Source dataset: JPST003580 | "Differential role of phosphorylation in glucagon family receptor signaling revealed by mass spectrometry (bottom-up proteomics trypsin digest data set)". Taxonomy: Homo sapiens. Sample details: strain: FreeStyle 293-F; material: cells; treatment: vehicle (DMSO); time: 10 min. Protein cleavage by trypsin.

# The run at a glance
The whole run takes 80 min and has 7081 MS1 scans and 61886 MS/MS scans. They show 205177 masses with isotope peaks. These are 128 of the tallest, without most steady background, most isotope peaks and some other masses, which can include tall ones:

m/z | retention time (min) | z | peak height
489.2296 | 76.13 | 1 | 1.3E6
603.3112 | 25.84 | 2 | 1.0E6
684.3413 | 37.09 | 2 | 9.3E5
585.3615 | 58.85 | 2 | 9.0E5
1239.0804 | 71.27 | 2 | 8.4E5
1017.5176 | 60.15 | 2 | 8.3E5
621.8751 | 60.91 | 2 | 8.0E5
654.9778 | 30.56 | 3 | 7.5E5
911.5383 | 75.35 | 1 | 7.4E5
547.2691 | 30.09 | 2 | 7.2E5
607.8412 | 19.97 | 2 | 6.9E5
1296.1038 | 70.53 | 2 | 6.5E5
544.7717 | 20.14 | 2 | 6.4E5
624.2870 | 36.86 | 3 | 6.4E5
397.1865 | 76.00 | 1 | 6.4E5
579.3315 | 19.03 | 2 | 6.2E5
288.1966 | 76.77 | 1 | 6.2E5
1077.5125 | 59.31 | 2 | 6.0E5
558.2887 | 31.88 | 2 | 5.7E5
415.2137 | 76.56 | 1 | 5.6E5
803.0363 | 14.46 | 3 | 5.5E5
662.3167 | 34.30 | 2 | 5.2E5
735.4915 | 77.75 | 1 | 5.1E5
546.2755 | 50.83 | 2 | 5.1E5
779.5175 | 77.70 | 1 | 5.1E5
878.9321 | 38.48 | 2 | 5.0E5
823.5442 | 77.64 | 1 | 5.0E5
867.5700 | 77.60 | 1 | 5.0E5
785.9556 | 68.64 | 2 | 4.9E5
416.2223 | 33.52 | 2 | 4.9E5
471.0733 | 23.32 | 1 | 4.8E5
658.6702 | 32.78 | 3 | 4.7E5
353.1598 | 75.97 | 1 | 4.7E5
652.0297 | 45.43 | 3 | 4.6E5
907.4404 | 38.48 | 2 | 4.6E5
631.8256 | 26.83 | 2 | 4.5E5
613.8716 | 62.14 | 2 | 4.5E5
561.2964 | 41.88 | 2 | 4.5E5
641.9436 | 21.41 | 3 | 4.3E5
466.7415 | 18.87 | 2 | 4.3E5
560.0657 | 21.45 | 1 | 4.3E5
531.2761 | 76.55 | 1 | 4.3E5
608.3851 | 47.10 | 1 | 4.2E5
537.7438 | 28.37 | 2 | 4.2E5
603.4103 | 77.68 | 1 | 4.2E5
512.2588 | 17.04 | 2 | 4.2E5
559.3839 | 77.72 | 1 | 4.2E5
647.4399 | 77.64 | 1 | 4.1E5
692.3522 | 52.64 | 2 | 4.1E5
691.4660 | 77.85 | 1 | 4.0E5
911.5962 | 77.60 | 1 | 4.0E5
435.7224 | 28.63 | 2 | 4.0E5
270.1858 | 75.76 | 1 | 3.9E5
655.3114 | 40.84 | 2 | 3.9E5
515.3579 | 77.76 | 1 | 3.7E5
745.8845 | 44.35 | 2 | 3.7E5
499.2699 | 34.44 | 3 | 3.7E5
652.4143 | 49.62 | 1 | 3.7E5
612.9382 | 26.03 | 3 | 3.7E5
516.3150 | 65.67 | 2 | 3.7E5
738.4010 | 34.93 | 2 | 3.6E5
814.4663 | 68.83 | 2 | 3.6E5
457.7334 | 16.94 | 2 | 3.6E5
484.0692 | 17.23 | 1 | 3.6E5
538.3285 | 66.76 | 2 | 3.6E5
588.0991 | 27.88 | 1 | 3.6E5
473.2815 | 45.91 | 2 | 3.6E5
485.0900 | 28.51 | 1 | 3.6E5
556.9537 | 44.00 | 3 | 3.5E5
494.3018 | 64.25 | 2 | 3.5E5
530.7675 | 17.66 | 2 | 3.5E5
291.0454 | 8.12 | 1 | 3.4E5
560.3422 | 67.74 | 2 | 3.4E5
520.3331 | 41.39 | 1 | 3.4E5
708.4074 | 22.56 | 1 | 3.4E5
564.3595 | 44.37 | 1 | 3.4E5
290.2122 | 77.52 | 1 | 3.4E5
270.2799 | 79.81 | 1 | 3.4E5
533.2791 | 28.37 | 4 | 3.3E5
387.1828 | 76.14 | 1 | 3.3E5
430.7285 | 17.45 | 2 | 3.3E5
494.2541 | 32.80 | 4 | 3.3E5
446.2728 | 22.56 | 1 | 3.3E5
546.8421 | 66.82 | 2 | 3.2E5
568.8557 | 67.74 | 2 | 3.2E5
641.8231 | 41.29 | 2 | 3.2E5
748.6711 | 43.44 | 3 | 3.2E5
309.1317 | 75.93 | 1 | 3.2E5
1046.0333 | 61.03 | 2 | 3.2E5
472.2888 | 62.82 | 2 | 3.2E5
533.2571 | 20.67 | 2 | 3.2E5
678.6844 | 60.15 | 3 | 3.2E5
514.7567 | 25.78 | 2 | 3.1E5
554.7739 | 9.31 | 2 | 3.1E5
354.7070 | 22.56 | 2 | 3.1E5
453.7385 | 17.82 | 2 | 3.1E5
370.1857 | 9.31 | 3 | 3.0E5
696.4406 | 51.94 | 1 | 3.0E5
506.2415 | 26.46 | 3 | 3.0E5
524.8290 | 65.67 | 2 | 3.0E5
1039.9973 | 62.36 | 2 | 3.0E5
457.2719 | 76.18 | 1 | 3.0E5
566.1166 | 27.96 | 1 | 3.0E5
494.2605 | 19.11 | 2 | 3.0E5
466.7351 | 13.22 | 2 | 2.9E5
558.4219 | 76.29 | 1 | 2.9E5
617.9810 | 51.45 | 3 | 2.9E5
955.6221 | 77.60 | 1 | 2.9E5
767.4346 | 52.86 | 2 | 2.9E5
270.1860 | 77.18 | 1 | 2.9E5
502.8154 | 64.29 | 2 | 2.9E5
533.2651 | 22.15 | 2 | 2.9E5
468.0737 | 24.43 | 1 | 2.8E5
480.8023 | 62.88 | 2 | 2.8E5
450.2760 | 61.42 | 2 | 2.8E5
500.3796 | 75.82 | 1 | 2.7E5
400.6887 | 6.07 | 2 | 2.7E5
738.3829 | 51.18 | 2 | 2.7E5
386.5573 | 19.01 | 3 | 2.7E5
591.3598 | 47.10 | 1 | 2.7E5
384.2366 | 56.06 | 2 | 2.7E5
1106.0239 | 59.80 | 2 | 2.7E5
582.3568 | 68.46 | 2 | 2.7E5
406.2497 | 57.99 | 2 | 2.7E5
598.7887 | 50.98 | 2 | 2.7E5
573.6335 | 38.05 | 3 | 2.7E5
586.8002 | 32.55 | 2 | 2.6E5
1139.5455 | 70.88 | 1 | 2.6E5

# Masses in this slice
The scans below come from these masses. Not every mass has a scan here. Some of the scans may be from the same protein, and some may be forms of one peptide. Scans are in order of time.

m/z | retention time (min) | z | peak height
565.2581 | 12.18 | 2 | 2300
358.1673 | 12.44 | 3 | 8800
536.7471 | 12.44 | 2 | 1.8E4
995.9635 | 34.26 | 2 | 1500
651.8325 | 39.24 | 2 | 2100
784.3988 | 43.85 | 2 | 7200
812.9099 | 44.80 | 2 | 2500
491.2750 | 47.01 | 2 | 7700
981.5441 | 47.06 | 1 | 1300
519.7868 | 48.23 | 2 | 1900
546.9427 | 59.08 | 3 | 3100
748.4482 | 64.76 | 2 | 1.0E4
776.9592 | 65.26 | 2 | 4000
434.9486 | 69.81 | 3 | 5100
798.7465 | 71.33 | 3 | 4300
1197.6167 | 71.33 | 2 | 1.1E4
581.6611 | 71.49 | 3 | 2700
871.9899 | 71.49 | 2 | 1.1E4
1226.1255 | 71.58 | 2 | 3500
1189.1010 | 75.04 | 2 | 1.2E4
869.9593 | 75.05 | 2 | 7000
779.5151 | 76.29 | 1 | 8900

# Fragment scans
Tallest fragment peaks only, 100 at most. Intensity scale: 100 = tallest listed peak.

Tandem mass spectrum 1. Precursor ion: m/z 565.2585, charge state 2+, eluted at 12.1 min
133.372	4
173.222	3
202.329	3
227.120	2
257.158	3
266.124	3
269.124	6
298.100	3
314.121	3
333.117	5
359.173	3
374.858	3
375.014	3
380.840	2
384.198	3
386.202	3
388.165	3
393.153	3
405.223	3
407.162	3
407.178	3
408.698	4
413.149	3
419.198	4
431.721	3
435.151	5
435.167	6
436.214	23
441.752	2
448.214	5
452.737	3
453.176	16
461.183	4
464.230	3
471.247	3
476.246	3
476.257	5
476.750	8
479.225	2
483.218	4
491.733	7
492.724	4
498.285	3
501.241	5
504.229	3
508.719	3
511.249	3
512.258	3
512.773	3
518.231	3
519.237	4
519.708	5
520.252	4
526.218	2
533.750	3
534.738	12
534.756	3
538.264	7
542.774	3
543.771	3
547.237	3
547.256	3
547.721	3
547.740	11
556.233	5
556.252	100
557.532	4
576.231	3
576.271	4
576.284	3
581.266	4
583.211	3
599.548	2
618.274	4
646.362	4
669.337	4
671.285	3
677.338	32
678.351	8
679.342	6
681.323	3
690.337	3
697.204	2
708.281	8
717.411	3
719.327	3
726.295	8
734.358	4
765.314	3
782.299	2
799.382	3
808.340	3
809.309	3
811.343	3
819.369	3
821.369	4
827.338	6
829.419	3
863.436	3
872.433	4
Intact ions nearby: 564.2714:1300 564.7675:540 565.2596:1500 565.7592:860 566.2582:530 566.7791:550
Interpretation: EEH[Carbamidomethyl]LC[Carbamidomethyl]TQR
Match confidence: outside chance
Source protein: Isoform 2 of Tropomyosin alpha-3 chain (TPM3, P06753-2), if the peptide is right
Fragment ions:
435.167 → b(3)-H2O
436.214 → y(6)++
453.176 → b(3)
491.733 → y(7)-H2O++
547.237 → y(4)-NH3
556.252 → p-H2O++
677.338 → y(5)
708.281 → b(5)-H2O
726.295 → b(5)
827.338 → b(6)

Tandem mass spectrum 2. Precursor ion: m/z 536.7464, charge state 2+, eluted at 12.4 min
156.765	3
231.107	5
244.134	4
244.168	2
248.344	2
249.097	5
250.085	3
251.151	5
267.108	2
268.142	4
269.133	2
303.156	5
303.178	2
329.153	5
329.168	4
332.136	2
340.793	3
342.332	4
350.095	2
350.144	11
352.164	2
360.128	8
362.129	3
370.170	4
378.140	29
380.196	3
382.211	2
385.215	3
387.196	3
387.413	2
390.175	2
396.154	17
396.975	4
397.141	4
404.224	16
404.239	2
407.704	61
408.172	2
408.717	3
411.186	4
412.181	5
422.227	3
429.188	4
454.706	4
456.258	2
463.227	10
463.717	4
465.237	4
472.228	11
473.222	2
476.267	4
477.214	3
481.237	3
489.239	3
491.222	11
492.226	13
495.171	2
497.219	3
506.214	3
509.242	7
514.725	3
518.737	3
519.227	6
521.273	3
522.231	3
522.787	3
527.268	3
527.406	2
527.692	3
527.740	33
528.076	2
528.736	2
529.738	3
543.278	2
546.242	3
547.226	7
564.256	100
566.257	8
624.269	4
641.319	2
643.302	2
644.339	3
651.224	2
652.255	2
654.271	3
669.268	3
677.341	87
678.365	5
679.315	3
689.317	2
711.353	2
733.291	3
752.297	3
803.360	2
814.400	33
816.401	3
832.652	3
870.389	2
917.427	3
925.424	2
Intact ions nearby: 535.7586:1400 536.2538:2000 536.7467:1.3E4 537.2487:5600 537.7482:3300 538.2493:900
Interpretation: EEHLC[Carbamidomethyl]TQR
Match confidence: secure
Source protein: Isoform 2 of Tropomyosin alpha-3 chain (TPM3, P06753-2)
Fragment ions:
249.097 → int(EH-H2O)
251.151 → int(HL)
267.108 → int(EH)
303.178 → y(2)
378.140 → b(3)-H2O
380.196 → int(EHL)
387.196 → y(3)-NH3
396.154 → b(3)
404.224 → y(3)
407.704 → y(6)++
463.717 → y(7)-NH3++
472.228 → y(7)++
491.222 → b(4)-H2O
509.242 → b(4)
527.740 → p-H2O++
546.242 → y(4)-H2O
547.226 → y(4)-NH3
564.256 → y(4)
669.268 → b(5)
677.341 → y(5)
752.297 → b(6)-H2O
814.400 → y(6)
925.424 → y(7)-H2O

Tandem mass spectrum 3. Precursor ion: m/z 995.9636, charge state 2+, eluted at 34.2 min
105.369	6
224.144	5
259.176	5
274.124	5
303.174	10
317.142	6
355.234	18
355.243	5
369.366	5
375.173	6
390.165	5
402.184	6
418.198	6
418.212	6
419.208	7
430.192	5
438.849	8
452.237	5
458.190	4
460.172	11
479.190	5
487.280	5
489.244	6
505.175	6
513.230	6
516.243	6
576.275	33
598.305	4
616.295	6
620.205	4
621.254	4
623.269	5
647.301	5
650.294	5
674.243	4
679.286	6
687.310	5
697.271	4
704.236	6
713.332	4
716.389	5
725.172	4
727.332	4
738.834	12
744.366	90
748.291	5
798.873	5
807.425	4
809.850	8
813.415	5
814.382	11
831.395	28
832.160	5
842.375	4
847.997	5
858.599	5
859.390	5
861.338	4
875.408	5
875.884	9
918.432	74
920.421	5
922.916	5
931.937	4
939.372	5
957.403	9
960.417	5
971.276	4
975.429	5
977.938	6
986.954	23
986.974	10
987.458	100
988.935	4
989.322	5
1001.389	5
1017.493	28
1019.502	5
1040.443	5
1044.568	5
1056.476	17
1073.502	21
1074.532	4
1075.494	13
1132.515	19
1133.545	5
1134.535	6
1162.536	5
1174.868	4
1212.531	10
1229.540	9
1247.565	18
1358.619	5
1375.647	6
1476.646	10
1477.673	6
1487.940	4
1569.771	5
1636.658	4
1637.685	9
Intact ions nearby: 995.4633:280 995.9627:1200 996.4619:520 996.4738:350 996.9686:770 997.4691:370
Interpretation: QLLC[Carbamidomethyl]TNEDVSSPASADQR
Match confidence: secure
Source protein: Sideroflexin-4 (SFXN4, Q6P4A7)
Fragment ions:
224.144 → b(2)-H2O
274.124 → int(LC[Carbamidomethyl])
303.174 → y(2)
355.234 → b(3)
418.198 → y(3)
458.190 → int(NEDV)
489.244 → y(4)
576.275 → y(5)
598.305 → b(5)-H2O
647.301 → y(6)
713.332 → b(6)-NH3
727.332 → y(7)-NH3
738.834 → y(14)++
744.366 → y(7)
809.850 → y(15)-H2O++
814.382 → y(8)-NH3
831.395 → y(8)
842.375 → b(7)-NH3
859.390 → b(7)
918.432 → y(9)
922.916 → y(17)-H2O++
931.937 → y(17)++
957.403 → b(8)-NH3
986.954 → p-H2O++
987.458 → p-NH3++
1017.493 → y(10)
1056.476 → b(9)-NH3
1073.502 → b(9)
1132.515 → y(11)
1229.540 → b(11)-H2O
1247.565 → b(11)
1476.646 → y(14)
1636.658 → y(15)

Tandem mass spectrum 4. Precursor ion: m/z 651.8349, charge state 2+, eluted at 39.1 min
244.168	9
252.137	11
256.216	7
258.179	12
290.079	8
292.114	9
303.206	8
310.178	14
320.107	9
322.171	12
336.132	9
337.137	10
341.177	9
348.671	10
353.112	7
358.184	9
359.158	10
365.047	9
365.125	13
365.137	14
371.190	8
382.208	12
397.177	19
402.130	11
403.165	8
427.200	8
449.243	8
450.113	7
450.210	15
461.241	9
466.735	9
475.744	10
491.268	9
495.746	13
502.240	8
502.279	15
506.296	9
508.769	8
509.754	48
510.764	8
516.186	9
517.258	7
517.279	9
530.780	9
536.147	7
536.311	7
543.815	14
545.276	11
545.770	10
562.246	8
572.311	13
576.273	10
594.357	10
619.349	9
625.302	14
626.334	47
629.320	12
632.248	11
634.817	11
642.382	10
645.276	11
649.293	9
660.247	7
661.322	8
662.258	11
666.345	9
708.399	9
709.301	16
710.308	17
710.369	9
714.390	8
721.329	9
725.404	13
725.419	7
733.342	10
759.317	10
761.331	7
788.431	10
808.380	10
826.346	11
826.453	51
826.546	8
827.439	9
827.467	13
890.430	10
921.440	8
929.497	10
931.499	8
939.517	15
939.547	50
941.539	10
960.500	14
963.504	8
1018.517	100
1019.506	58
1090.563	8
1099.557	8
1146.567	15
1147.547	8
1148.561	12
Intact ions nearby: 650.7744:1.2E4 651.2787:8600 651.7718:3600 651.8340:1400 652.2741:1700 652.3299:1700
Interpretation: [Carbamidomethyl]-VGAPLVC[Carbamidomethyl]C[Carbamidomethyl]EIK
Match confidence: probable
Source protein: Fatty acid CoA ligase Acsl3 (ACSL3, O95573)
Fragment ions:
382.208 → b(4)
509.754 → y(8)++
545.276 → y(9)++
594.357 → b(6)
709.301 → y(5)
808.380 → y(6)
921.440 → y(7)
1018.517 → y(8)
1146.567 → y(10)

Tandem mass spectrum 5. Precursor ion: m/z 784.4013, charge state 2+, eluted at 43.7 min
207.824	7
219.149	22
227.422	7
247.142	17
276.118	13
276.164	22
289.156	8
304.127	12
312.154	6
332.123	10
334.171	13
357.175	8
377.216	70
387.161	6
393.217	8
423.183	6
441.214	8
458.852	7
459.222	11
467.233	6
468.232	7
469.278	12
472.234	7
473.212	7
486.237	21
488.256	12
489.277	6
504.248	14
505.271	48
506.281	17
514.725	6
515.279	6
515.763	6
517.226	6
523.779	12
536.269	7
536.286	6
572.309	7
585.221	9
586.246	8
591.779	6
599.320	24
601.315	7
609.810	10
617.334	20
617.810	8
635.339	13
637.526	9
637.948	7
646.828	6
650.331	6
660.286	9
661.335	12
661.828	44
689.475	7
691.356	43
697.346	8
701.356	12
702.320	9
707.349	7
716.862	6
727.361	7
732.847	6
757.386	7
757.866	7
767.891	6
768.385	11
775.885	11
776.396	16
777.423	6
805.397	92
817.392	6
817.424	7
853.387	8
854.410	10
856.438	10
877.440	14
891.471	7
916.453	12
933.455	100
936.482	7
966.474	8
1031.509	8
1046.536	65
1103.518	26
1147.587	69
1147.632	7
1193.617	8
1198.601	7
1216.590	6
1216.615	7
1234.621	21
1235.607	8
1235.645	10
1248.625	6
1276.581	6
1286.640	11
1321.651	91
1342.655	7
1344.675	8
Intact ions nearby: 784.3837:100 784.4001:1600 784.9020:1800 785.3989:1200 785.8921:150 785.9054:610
Interpretation: VFSSTLQNWQTTR
Match confidence: secure
Source protein: Exportin-T (XPOT, O43592)
Fragment ions:
219.149 → a(2)
247.142 → b(2)
276.118 → int(SST)
276.164 → y(2)
334.171 → b(3)
377.216 → y(3)
467.233 → y(7)++
504.248 → b(5)-H2O
505.271 → y(4)
523.779 → y(8)++
617.334 → b(6)-H2O
617.810 → y(10)++
635.339 → b(6)
661.335 → y(11)++
691.356 → y(5)
775.885 → p-NH3++
805.397 → y(6)
877.440 → b(8)
933.455 → y(7)
1046.536 → y(8)
1147.587 → y(9)
1216.615 → y(10)-H2O
1234.621 → y(10)
1321.651 → y(11)

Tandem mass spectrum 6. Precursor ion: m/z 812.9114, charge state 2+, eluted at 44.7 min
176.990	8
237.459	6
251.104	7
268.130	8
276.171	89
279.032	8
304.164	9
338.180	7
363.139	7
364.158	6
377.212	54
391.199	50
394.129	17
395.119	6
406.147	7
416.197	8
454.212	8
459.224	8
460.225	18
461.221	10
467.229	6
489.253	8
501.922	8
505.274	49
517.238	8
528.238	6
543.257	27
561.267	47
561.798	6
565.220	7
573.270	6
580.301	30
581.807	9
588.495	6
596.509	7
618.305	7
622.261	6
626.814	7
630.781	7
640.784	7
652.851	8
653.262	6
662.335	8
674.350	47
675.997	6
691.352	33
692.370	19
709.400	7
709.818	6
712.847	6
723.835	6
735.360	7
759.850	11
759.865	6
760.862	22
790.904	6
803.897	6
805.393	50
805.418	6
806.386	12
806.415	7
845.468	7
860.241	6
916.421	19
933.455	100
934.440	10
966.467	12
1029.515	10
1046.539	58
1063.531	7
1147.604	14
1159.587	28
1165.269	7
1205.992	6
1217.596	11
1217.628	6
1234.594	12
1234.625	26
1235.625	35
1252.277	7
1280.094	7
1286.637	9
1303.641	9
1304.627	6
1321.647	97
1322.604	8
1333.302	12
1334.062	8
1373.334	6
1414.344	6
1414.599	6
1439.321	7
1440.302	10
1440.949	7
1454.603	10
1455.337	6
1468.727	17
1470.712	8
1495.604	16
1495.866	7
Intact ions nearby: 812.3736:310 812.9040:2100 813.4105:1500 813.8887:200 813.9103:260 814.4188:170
Compared with scan 5, the neutral mass is about 57.02 Da heavier. Recurring here: scan 5's y(5), y(6), y(7), y(7)++, y(8), y(9), y(10) and y(11). Moved by the same mass: that scan's b(2) to 304.164, b(3) to 391.199, b(6) to 692.370.
Interpretation: [Carbamidomethyl]-VFSSTLQNWQTTR
Match confidence: probable
Source protein: Exportin-T (XPOT, O43592)
Fragment ions:
276.171 → y(2)
304.164 → b(2)
377.212 → y(3)
391.199 → b(3)
460.225 → b(4)-H2O
467.229 → y(7)++
505.274 → y(4)
517.238 → int(WQTT)
561.267 → b(5)-H2O
674.350 → b(6)-H2O
691.352 → y(5)
692.370 → b(6)
803.897 → p-H2O++
805.393 → y(6)
916.421 → y(7)-NH3
933.455 → y(7)
1029.515 → y(8)-NH3
1046.539 → y(8)
1147.604 → y(9)
1217.596 → y(10)-NH3
1234.625 → y(10)
1235.625 → y(10) isotope
1303.641 → y(11)-H2O
1304.627 → y(11)-NH3
1321.647 → y(11)
1468.727 → y(12)

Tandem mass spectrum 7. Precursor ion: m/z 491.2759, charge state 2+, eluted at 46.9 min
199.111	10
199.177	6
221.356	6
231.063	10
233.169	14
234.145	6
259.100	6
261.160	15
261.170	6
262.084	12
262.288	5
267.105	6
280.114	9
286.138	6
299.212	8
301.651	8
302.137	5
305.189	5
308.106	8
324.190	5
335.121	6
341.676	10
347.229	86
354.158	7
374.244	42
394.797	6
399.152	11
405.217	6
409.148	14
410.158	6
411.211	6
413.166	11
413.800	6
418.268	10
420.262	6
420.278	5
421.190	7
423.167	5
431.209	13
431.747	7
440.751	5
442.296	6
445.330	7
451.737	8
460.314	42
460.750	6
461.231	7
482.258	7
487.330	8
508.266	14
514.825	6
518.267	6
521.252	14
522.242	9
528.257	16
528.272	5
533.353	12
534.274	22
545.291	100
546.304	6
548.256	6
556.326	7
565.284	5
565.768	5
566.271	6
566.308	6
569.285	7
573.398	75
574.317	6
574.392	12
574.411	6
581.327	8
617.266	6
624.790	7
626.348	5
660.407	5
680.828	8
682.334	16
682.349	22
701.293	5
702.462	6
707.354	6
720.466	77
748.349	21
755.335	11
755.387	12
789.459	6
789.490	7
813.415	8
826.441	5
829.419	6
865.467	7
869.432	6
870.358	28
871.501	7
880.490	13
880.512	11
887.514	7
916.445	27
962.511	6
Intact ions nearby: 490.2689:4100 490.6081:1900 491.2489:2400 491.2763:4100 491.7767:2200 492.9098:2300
Interpretation: TC[Carbamidomethyl]FIILSK
Match confidence: secure
Source protein: Exportin-T (XPOT, O43592)
Fragment ions:
234.145 → y(2)
262.084 → b(2)
347.229 → y(3)
374.244 → int(FII)
409.148 → b(3)
421.190 → int(C[Carbamidomethyl]FI)
431.747 → y(7)-H2O++
440.751 → y(7)++
442.296 → y(4)-H2O
460.314 → y(4)
487.330 → int(FIIL)
522.242 → b(4)
534.274 → int(C[Carbamidomethyl]FII)
573.398 → y(5)
702.462 → y(6)-H2O
720.466 → y(6)
880.490 → y(7)

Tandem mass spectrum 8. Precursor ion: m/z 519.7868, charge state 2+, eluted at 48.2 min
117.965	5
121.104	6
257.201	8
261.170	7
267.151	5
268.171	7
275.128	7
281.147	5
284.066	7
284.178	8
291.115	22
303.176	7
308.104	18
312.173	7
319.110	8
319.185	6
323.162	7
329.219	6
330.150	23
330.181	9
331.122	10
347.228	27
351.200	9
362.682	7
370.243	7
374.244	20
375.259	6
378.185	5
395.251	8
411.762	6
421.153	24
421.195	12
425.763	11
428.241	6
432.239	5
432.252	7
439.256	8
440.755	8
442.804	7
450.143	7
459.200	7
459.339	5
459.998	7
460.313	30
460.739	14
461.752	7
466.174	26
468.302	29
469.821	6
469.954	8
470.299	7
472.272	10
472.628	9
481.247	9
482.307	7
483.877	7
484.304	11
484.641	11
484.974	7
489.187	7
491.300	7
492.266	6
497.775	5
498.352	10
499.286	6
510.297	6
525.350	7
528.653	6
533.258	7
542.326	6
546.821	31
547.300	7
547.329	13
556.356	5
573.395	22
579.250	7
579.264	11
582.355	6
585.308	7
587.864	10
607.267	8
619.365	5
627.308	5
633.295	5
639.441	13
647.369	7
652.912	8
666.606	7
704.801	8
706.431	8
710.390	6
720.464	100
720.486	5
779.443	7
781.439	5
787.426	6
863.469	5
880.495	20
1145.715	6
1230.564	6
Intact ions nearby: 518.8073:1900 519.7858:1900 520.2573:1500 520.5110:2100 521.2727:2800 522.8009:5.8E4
Against scan 7, the neutral mass is about 57.02 Da heavier. The peaks in common include scan 7's y(3), y(4), y(5), y(6), y(7) and y(7)++. Shifted by that mass: scan 7's b(2) to 319.110, b(3) to 466.174, b(4) to 579.264.
Interpretation: [Carbamidomethyl]-TC[Carbamidomethyl]FIILSK
Match confidence: probable
Source protein: Exportin-T (XPOT, O43592)
Fragment ions:
291.115 → a(2)
319.110 → b(2)
329.219 → y(3)-H2O
347.228 → y(3)
374.244 → int(FII)
432.239 → y(7)-NH3++
440.755 → y(7)++
460.313 → y(4)
466.174 → b(3)
573.395 → y(5)
579.264 → b(4)
720.464 → y(6)
787.426 → b(6)-H2O
863.469 → y(7)-NH3
880.495 → y(7)

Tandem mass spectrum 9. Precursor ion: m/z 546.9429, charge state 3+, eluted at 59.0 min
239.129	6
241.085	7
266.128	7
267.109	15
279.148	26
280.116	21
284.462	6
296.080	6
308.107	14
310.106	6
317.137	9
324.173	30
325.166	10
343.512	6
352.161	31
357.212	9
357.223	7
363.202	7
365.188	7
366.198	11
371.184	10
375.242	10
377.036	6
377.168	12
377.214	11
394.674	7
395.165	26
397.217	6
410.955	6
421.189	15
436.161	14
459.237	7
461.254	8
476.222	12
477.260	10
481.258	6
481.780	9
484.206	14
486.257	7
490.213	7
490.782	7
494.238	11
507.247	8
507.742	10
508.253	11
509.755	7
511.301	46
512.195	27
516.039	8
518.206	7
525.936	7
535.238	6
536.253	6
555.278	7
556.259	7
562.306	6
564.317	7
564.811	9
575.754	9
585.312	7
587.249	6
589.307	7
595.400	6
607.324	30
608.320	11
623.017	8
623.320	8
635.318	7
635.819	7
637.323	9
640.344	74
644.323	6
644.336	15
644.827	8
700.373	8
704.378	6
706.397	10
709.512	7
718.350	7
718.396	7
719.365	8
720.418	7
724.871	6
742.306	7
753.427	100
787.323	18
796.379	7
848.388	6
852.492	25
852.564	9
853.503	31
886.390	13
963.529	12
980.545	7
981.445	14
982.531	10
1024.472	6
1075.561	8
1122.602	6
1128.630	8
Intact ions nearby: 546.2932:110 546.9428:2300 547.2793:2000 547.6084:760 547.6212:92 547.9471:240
Interpretation: [Carbamidomethyl]-FFC[Carbamidomethyl]FQVLEHQVK
Match confidence: favoured
Source protein: Exportin-T (XPOT, O43592), if the peptide is right
Fragment ions:
324.173 → a(2)
352.161 → b(2)
357.212 → y(3)-NH3
377.214 → y(6)++
395.165 → int(EHQ)
436.161 → int(C[Carbamidomethyl]FQ)
481.780 → y(8)-H2O++
484.206 → a(3)
490.782 → y(8)++
494.238 → int(EHQV)
508.253 → int(LEHQ)
511.301 → y(4)
512.195 → b(3)
564.317 → y(9)++
623.320 → y(5)-NH3
635.318 → y(10)-H2O++
635.819 → y(10)-NH3++
640.344 → y(5)
644.323 → y(10)++
644.827 → y(10)++ isotope
753.427 → y(6)
787.323 → b(5)
852.492 → y(7)
886.390 → b(6)
963.529 → y(8)-NH3
980.545 → y(8)

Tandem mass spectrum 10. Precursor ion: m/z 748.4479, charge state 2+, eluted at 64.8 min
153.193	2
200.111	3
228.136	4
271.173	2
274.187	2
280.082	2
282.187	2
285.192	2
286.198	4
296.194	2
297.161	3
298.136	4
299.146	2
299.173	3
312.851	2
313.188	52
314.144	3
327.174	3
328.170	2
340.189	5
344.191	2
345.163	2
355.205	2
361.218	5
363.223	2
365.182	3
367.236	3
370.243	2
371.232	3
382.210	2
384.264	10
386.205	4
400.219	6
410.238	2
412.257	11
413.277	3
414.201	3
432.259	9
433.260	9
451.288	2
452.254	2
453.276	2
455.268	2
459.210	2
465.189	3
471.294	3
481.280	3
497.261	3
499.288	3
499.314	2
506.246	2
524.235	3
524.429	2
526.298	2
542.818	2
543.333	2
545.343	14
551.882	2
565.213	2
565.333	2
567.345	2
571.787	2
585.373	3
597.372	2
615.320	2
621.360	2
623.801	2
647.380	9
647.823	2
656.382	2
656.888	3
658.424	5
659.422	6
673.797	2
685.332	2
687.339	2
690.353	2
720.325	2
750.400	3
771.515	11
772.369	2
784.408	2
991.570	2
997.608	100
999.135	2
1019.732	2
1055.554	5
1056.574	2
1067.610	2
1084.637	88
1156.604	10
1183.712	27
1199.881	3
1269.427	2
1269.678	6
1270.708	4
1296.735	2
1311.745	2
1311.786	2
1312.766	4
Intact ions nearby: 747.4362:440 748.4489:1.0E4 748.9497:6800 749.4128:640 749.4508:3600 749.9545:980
Interpretation: LAQVSPELLLASVR
Match confidence: secure
Source protein: Exportin-T (XPOT, O43592)
Fragment ions:
228.136 → int(QV)
274.187 → y(2)
285.192 → a(3)
299.173 → int(AQV)
313.188 → b(3)
340.189 → int(PEL)
344.191 → y(3)-NH3
361.218 → y(3)
371.232 → int(LASV)
384.264 → a(4)
386.205 → int(AQVS)
412.257 → b(4)
432.259 → y(4)
471.294 → a(5)
481.280 → b(5)-H2O
499.288 → b(5)
499.314 → y(9)++
542.818 → y(10)++
545.343 → y(5)
647.380 → y(12)-H2O++
656.382 → y(12)++
658.424 → y(6)
771.515 → y(7)
997.608 → y(9)
1067.610 → y(10)-NH3
1084.637 → y(10)
1183.712 → y(11)
1311.745 → y(12)

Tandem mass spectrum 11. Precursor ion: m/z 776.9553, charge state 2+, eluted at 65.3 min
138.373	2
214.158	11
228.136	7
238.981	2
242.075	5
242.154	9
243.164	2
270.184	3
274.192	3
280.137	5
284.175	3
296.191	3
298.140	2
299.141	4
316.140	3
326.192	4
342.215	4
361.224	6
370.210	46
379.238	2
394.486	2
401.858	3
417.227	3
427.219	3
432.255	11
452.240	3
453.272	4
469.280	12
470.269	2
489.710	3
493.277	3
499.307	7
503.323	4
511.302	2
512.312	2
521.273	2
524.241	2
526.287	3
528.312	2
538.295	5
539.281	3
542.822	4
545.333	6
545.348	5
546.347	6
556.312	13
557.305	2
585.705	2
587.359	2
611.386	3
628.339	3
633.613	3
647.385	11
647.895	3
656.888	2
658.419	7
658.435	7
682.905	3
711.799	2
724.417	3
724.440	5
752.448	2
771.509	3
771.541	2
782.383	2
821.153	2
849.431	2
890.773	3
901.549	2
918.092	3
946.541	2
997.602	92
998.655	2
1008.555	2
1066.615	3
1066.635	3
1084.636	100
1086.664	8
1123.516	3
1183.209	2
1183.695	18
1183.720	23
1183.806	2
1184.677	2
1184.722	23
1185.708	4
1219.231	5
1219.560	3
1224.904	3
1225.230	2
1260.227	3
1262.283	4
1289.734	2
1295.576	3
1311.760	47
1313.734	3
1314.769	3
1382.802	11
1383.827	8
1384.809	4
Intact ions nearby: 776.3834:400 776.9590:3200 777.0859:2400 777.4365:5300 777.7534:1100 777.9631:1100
Against scan 10, the neutral mass is about 57.01 Da heavier. The peaks in common include that scan's y(6), y(7), y(9), y(9)++, y(10), y(10)++, y(11) and y(12). Shifted by that mass: that scan's b(3) to 370.210, b(4) to 469.280, b(5) to 556.312.
Interpretation: [Carbamidomethyl]-LAQVSPELLLASVR
Match confidence: probable
Source protein: Exportin-T (XPOT, O43592)
Fragment ions:
214.158 → a(2)
228.136 → int(QV)
242.154 → b(2)
274.192 → y(2)
342.215 → a(3)
361.224 → y(3)
370.210 → b(3)
427.219 → int(SPEL)
432.255 → y(4)
453.272 → int(PELL)
469.280 → b(4)
499.307 → y(9)++
528.312 → y(5)-NH3
538.295 → b(5)-H2O
539.281 → b(5)-NH3
542.822 → y(10)++
545.348 → y(5)
556.312 → b(5)
647.385 → y(12)-H2O++
658.419 → y(6)
682.905 → y(13)-H2O++
771.509 → y(7)
997.602 → y(9)
1008.555 → b(9)
1066.635 → y(10)-H2O
1084.636 → y(10)
1183.695 → y(11)
1311.760 → y(12)
1382.802 → y(13)

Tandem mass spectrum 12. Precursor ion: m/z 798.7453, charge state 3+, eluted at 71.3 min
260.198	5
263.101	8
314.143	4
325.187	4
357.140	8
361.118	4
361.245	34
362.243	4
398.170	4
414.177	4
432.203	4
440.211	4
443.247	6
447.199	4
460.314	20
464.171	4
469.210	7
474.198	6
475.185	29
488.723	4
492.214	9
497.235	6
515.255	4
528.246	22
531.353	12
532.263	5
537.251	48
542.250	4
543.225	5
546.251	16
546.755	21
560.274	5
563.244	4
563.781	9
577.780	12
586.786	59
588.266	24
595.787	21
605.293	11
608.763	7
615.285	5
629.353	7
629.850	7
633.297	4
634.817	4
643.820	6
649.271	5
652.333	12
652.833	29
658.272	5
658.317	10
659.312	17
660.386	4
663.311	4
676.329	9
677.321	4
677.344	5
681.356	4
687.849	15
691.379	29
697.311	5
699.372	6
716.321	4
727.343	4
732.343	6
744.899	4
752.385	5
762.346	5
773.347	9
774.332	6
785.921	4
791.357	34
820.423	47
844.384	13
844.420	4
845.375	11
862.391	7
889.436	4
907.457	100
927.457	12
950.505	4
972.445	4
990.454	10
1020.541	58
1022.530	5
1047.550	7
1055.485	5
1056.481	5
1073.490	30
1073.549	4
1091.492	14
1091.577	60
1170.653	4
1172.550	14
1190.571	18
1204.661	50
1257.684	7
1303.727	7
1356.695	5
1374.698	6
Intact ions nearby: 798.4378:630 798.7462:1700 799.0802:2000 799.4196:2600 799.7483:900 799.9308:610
Interpretation: QTFDLADAQTVLALSEC[Carbamidomethyl]AVTLK
Match confidence: secure
Source protein: Exportin-T (XPOT, O43592)
Fragment ions:
260.198 → y(2)
263.101 → int(FD)
361.118 → int(EC[Carbamidomethyl]A)
361.245 → y(3)
460.314 → y(4)
474.198 → b(4)-H2O
475.185 → b(4)-NH3
492.214 → b(4)
531.353 → y(5)
588.266 → b(5)-NH3
605.293 → b(5)
658.317 → b(6)-H2O
676.329 → b(6)
691.379 → y(6)
773.347 → b(7)-H2O
774.332 → b(7)-NH3
791.357 → b(7)
820.423 → y(7)
844.384 → b(8)-H2O
845.375 → b(8)-NH3
862.391 → b(8)
907.457 → y(8)
972.445 → b(9)-H2O
990.454 → b(9)
1020.541 → y(9)
1073.490 → b(10)-H2O
1091.492 → b(10)
1091.577 → y(10)
1172.550 → b(11)-H2O
1190.571 → b(11)
1204.661 → y(11)
1303.727 → y(12)
1374.698 → b(13)

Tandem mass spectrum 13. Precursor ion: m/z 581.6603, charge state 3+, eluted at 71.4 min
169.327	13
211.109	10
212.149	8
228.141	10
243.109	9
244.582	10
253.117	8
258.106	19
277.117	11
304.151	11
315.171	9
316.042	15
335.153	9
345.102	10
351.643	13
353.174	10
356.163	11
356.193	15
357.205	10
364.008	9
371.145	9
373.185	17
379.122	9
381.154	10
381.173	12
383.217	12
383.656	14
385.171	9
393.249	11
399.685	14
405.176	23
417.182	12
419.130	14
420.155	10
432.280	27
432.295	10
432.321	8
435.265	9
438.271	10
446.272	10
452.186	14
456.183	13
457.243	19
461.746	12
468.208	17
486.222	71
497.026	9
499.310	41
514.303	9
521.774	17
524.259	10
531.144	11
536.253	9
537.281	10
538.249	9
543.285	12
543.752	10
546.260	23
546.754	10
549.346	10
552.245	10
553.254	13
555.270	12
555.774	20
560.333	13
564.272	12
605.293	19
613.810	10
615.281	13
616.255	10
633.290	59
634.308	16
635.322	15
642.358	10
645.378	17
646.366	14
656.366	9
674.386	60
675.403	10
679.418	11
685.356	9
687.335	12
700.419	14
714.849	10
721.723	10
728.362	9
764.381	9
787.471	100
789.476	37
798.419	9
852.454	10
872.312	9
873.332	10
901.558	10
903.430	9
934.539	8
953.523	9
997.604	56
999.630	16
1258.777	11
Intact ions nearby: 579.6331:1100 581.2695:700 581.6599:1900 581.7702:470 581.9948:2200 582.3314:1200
Interpretation: DLQEFIPLINQITAK
Match confidence: secure
Source protein: Exportin-T (XPOT, O43592)
Fragment ions:
211.109 → b(2)-H2O
356.193 → int(INQ)
405.176 → int(QEF)
432.280 → y(4)
438.271 → int(PLIN)
457.243 → int(NQIT)
468.208 → b(4)-H2O
486.222 → b(4)
499.310 → y(9)++
560.333 → y(5)
605.293 → a(5)
615.281 → b(5)-H2O
616.255 → b(5)-NH3
633.290 → b(5)
656.366 → y(6)-H2O
674.386 → y(6)
679.418 → int(PLINQI)
728.362 → b(6)-H2O
787.471 → y(7)
997.604 → y(9)

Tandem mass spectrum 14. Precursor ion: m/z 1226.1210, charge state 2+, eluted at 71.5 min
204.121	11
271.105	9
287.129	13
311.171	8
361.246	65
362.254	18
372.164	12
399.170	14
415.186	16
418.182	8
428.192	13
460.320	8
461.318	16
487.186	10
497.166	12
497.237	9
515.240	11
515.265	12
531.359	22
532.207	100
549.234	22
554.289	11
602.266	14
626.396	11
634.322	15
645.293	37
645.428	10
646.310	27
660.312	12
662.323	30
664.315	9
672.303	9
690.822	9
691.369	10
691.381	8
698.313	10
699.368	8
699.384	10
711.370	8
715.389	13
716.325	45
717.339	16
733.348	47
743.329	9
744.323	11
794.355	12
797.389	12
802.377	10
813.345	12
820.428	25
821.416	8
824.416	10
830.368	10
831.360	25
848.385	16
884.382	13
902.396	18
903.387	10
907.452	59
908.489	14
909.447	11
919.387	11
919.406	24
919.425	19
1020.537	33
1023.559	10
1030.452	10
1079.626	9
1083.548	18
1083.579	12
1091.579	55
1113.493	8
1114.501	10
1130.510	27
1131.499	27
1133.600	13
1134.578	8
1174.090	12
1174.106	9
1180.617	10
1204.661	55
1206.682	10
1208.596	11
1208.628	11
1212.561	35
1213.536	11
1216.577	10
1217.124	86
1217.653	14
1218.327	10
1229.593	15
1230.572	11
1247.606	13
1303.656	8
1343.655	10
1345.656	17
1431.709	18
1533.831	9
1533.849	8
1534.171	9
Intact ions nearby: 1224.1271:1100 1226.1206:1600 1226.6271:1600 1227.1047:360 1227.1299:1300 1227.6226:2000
Interpretation: [Carbamidomethyl]-QTFDLADAQTVLALSEC[Carbamidomethyl]AVTLK
Match confidence: outside chance
Other contenders: QTFD[Carbamidomethyl]LADAQTVLALSEC[Carbamidomethyl]AVTLK (outside chance)
Source protein: Exportin-T (XPOT, O43592), if the peptide is right
Fragment ions (best match):
361.246 → y(3)
415.186 → int(DLAD)
460.320 → y(4)
531.359 → y(5)
532.207 → b(4)-NH3
549.234 → b(4)
634.322 → a(5)
645.293 → b(5)-NH3
662.323 → b(5)
691.381 → y(6)
716.325 → b(6)-NH3
733.348 → b(6)
820.428 → y(7)
830.368 → b(7)-H2O
831.360 → b(7)-NH3
848.385 → b(7)
902.396 → b(8)-NH3
907.452 → y(8)
919.406 → b(8)
1020.537 → y(9)
1030.452 → b(9)-NH3
1091.579 → y(10)
1130.510 → b(10)-H2O
1131.499 → b(10)-NH3
1133.600 → y(21)++
1204.661 → y(11)
1217.124 → p-H2O++
1229.593 → b(11)-H2O
1230.572 → b(11)-NH3
1247.606 → b(11)
1343.655 → b(12)-NH3
1431.709 → b(13)

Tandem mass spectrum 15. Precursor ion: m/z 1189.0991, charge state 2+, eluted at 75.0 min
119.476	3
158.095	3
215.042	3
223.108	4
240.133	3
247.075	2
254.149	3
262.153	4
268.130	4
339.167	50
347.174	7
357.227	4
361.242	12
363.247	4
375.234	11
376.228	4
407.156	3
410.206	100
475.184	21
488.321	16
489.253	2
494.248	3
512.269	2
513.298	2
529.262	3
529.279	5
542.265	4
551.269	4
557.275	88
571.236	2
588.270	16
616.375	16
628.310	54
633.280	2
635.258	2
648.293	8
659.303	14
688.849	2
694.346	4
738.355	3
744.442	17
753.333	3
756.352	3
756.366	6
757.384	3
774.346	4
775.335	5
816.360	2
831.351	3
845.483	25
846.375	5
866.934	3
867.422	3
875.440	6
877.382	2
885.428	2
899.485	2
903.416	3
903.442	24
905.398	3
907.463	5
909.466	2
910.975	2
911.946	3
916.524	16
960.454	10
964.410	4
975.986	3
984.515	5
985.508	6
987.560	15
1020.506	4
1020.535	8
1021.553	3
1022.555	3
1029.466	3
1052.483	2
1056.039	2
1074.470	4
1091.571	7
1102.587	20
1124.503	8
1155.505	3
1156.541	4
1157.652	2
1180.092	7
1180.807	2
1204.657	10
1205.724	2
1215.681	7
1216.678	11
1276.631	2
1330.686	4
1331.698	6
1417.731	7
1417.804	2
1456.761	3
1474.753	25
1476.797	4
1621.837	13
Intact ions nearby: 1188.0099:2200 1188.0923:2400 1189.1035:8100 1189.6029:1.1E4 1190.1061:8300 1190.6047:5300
Compared with scan 12, the neutral mass is about 17.03 Da lighter. The peaks in common include that scan's y(3), y(8), y(9), y(10) and y(11). Moved by the same mass: that scan's b(4) to 475.184, b(5) to 588.270, b(6) to 659.303, b(10) to 1074.470.
Interpretation: [Gln->pyro-Glu]-QTFDLADAQTVLALSEC[Carbamidomethyl]AVTLK
Match confidence: probable
Source protein: Exportin-T (XPOT, O43592)
Fragment ions:
361.242 → y(3)
475.184 → b(4)
571.236 → b(5)-NH3
588.270 → b(5)
659.303 → b(6)
774.346 → b(7)
907.463 → y(8)
1020.535 → y(9)
1074.470 → b(10)
1091.571 → y(10)
1180.092 → p-H2O++
1204.657 → y(11)

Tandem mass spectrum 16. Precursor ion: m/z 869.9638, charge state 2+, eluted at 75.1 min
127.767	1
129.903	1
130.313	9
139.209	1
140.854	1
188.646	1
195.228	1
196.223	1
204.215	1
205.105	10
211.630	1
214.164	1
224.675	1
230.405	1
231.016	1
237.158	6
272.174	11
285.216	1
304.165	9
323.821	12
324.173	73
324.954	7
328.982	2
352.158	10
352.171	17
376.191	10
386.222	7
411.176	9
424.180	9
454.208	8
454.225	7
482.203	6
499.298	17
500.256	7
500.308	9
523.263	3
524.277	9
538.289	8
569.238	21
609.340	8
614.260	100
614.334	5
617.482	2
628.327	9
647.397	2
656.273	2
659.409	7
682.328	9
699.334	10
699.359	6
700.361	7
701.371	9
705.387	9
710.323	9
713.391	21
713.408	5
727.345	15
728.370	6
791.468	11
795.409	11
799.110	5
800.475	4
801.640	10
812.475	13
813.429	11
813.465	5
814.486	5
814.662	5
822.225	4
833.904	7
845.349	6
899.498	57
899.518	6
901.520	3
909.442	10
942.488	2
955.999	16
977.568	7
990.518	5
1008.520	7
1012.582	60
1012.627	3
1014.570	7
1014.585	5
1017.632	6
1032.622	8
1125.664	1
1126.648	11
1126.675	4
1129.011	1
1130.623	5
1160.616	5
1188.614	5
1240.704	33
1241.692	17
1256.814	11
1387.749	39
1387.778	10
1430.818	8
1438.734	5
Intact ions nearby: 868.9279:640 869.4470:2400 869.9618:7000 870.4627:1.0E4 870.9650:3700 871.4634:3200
Interpretation: [Carbamidomethyl]-FFFDILSVVDLNPR
Match confidence: favoured
Source protein: Exportin-T (XPOT, O43592), if the peptide is right
Fragment ions:
272.174 → y(2)
324.173 → a(2)
352.171 → b(2)
376.191 → int(FDI)
386.222 → y(3)
499.298 → y(4)
614.260 → b(4)
614.334 → y(5)
713.391 → y(6)
727.345 → b(5)
812.475 → y(7)
899.498 → y(8)
909.442 → b(7)-H2O
1008.520 → b(8)-H2O
1012.582 → y(9)
1125.664 → y(10)
1240.704 → y(11)
1387.749 → y(12)

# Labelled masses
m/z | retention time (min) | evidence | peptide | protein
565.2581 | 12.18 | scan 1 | EEH[Carbamidomethyl]LC[Carbamidomethyl]TQR (only a guess) | TPM3, if the peptide is right
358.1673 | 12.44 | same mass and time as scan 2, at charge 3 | EEHLC[Carbamidomethyl]TQR | TPM3
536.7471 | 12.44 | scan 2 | EEHLC[Carbamidomethyl]TQR | TPM3
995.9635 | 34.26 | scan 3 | QLLC[Carbamidomethyl]TNEDVSSPASADQR | SFXN4
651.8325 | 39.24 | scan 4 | [Carbamidomethyl]-VGAPLVC[Carbamidomethyl]C[Carbamidomethyl]EIK | ACSL3
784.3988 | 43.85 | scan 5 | VFSSTLQNWQTTR | XPOT
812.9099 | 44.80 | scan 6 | [Carbamidomethyl]-VFSSTLQNWQTTR | XPOT
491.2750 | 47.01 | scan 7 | TC[Carbamidomethyl]FIILSK | XPOT
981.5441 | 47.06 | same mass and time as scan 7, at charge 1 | TC[Carbamidomethyl]FIILSK | XPOT
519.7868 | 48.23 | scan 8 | [Carbamidomethyl]-TC[Carbamidomethyl]FIILSK | XPOT
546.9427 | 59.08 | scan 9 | [Carbamidomethyl]-FFC[Carbamidomethyl]FQVLEHQVK (uncertain) | XPOT, if the peptide is right
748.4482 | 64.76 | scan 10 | LAQVSPELLLASVR | XPOT
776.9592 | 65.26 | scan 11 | [Carbamidomethyl]-LAQVSPELLLASVR | XPOT
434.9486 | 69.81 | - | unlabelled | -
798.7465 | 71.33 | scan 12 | QTFDLADAQTVLALSEC[Carbamidomethyl]AVTLK | XPOT
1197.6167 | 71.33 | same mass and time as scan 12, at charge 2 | QTFDLADAQTVLALSEC[Carbamidomethyl]AVTLK | XPOT
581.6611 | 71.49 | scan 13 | DLQEFIPLINQITAK | XPOT
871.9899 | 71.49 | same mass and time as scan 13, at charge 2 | DLQEFIPLINQITAK | XPOT
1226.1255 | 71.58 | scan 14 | [Carbamidomethyl]-QTFDLADAQTVLALSEC[Carbamidomethyl]AVTLK (only a guess) | XPOT, if the peptide is right
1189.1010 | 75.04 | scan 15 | [Gln->pyro-Glu]-QTFDLADAQTVLALSEC[Carbamidomethyl]AVTLK | XPOT
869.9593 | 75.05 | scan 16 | [Carbamidomethyl]-FFFDILSVVDLNPR (uncertain) | XPOT, if the peptide is right
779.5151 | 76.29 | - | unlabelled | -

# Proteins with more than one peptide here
- Scans 5, 6, 7, 8, 10, 11, 12, 13 and 15: 5 peptides of Exportin-T (XPOT, O43592). These scans cover residues 415-428, 430-442, 738-752, 844-851 and 884-905 of its 962 residues. Scans 9, 14 and 16 may belong here too.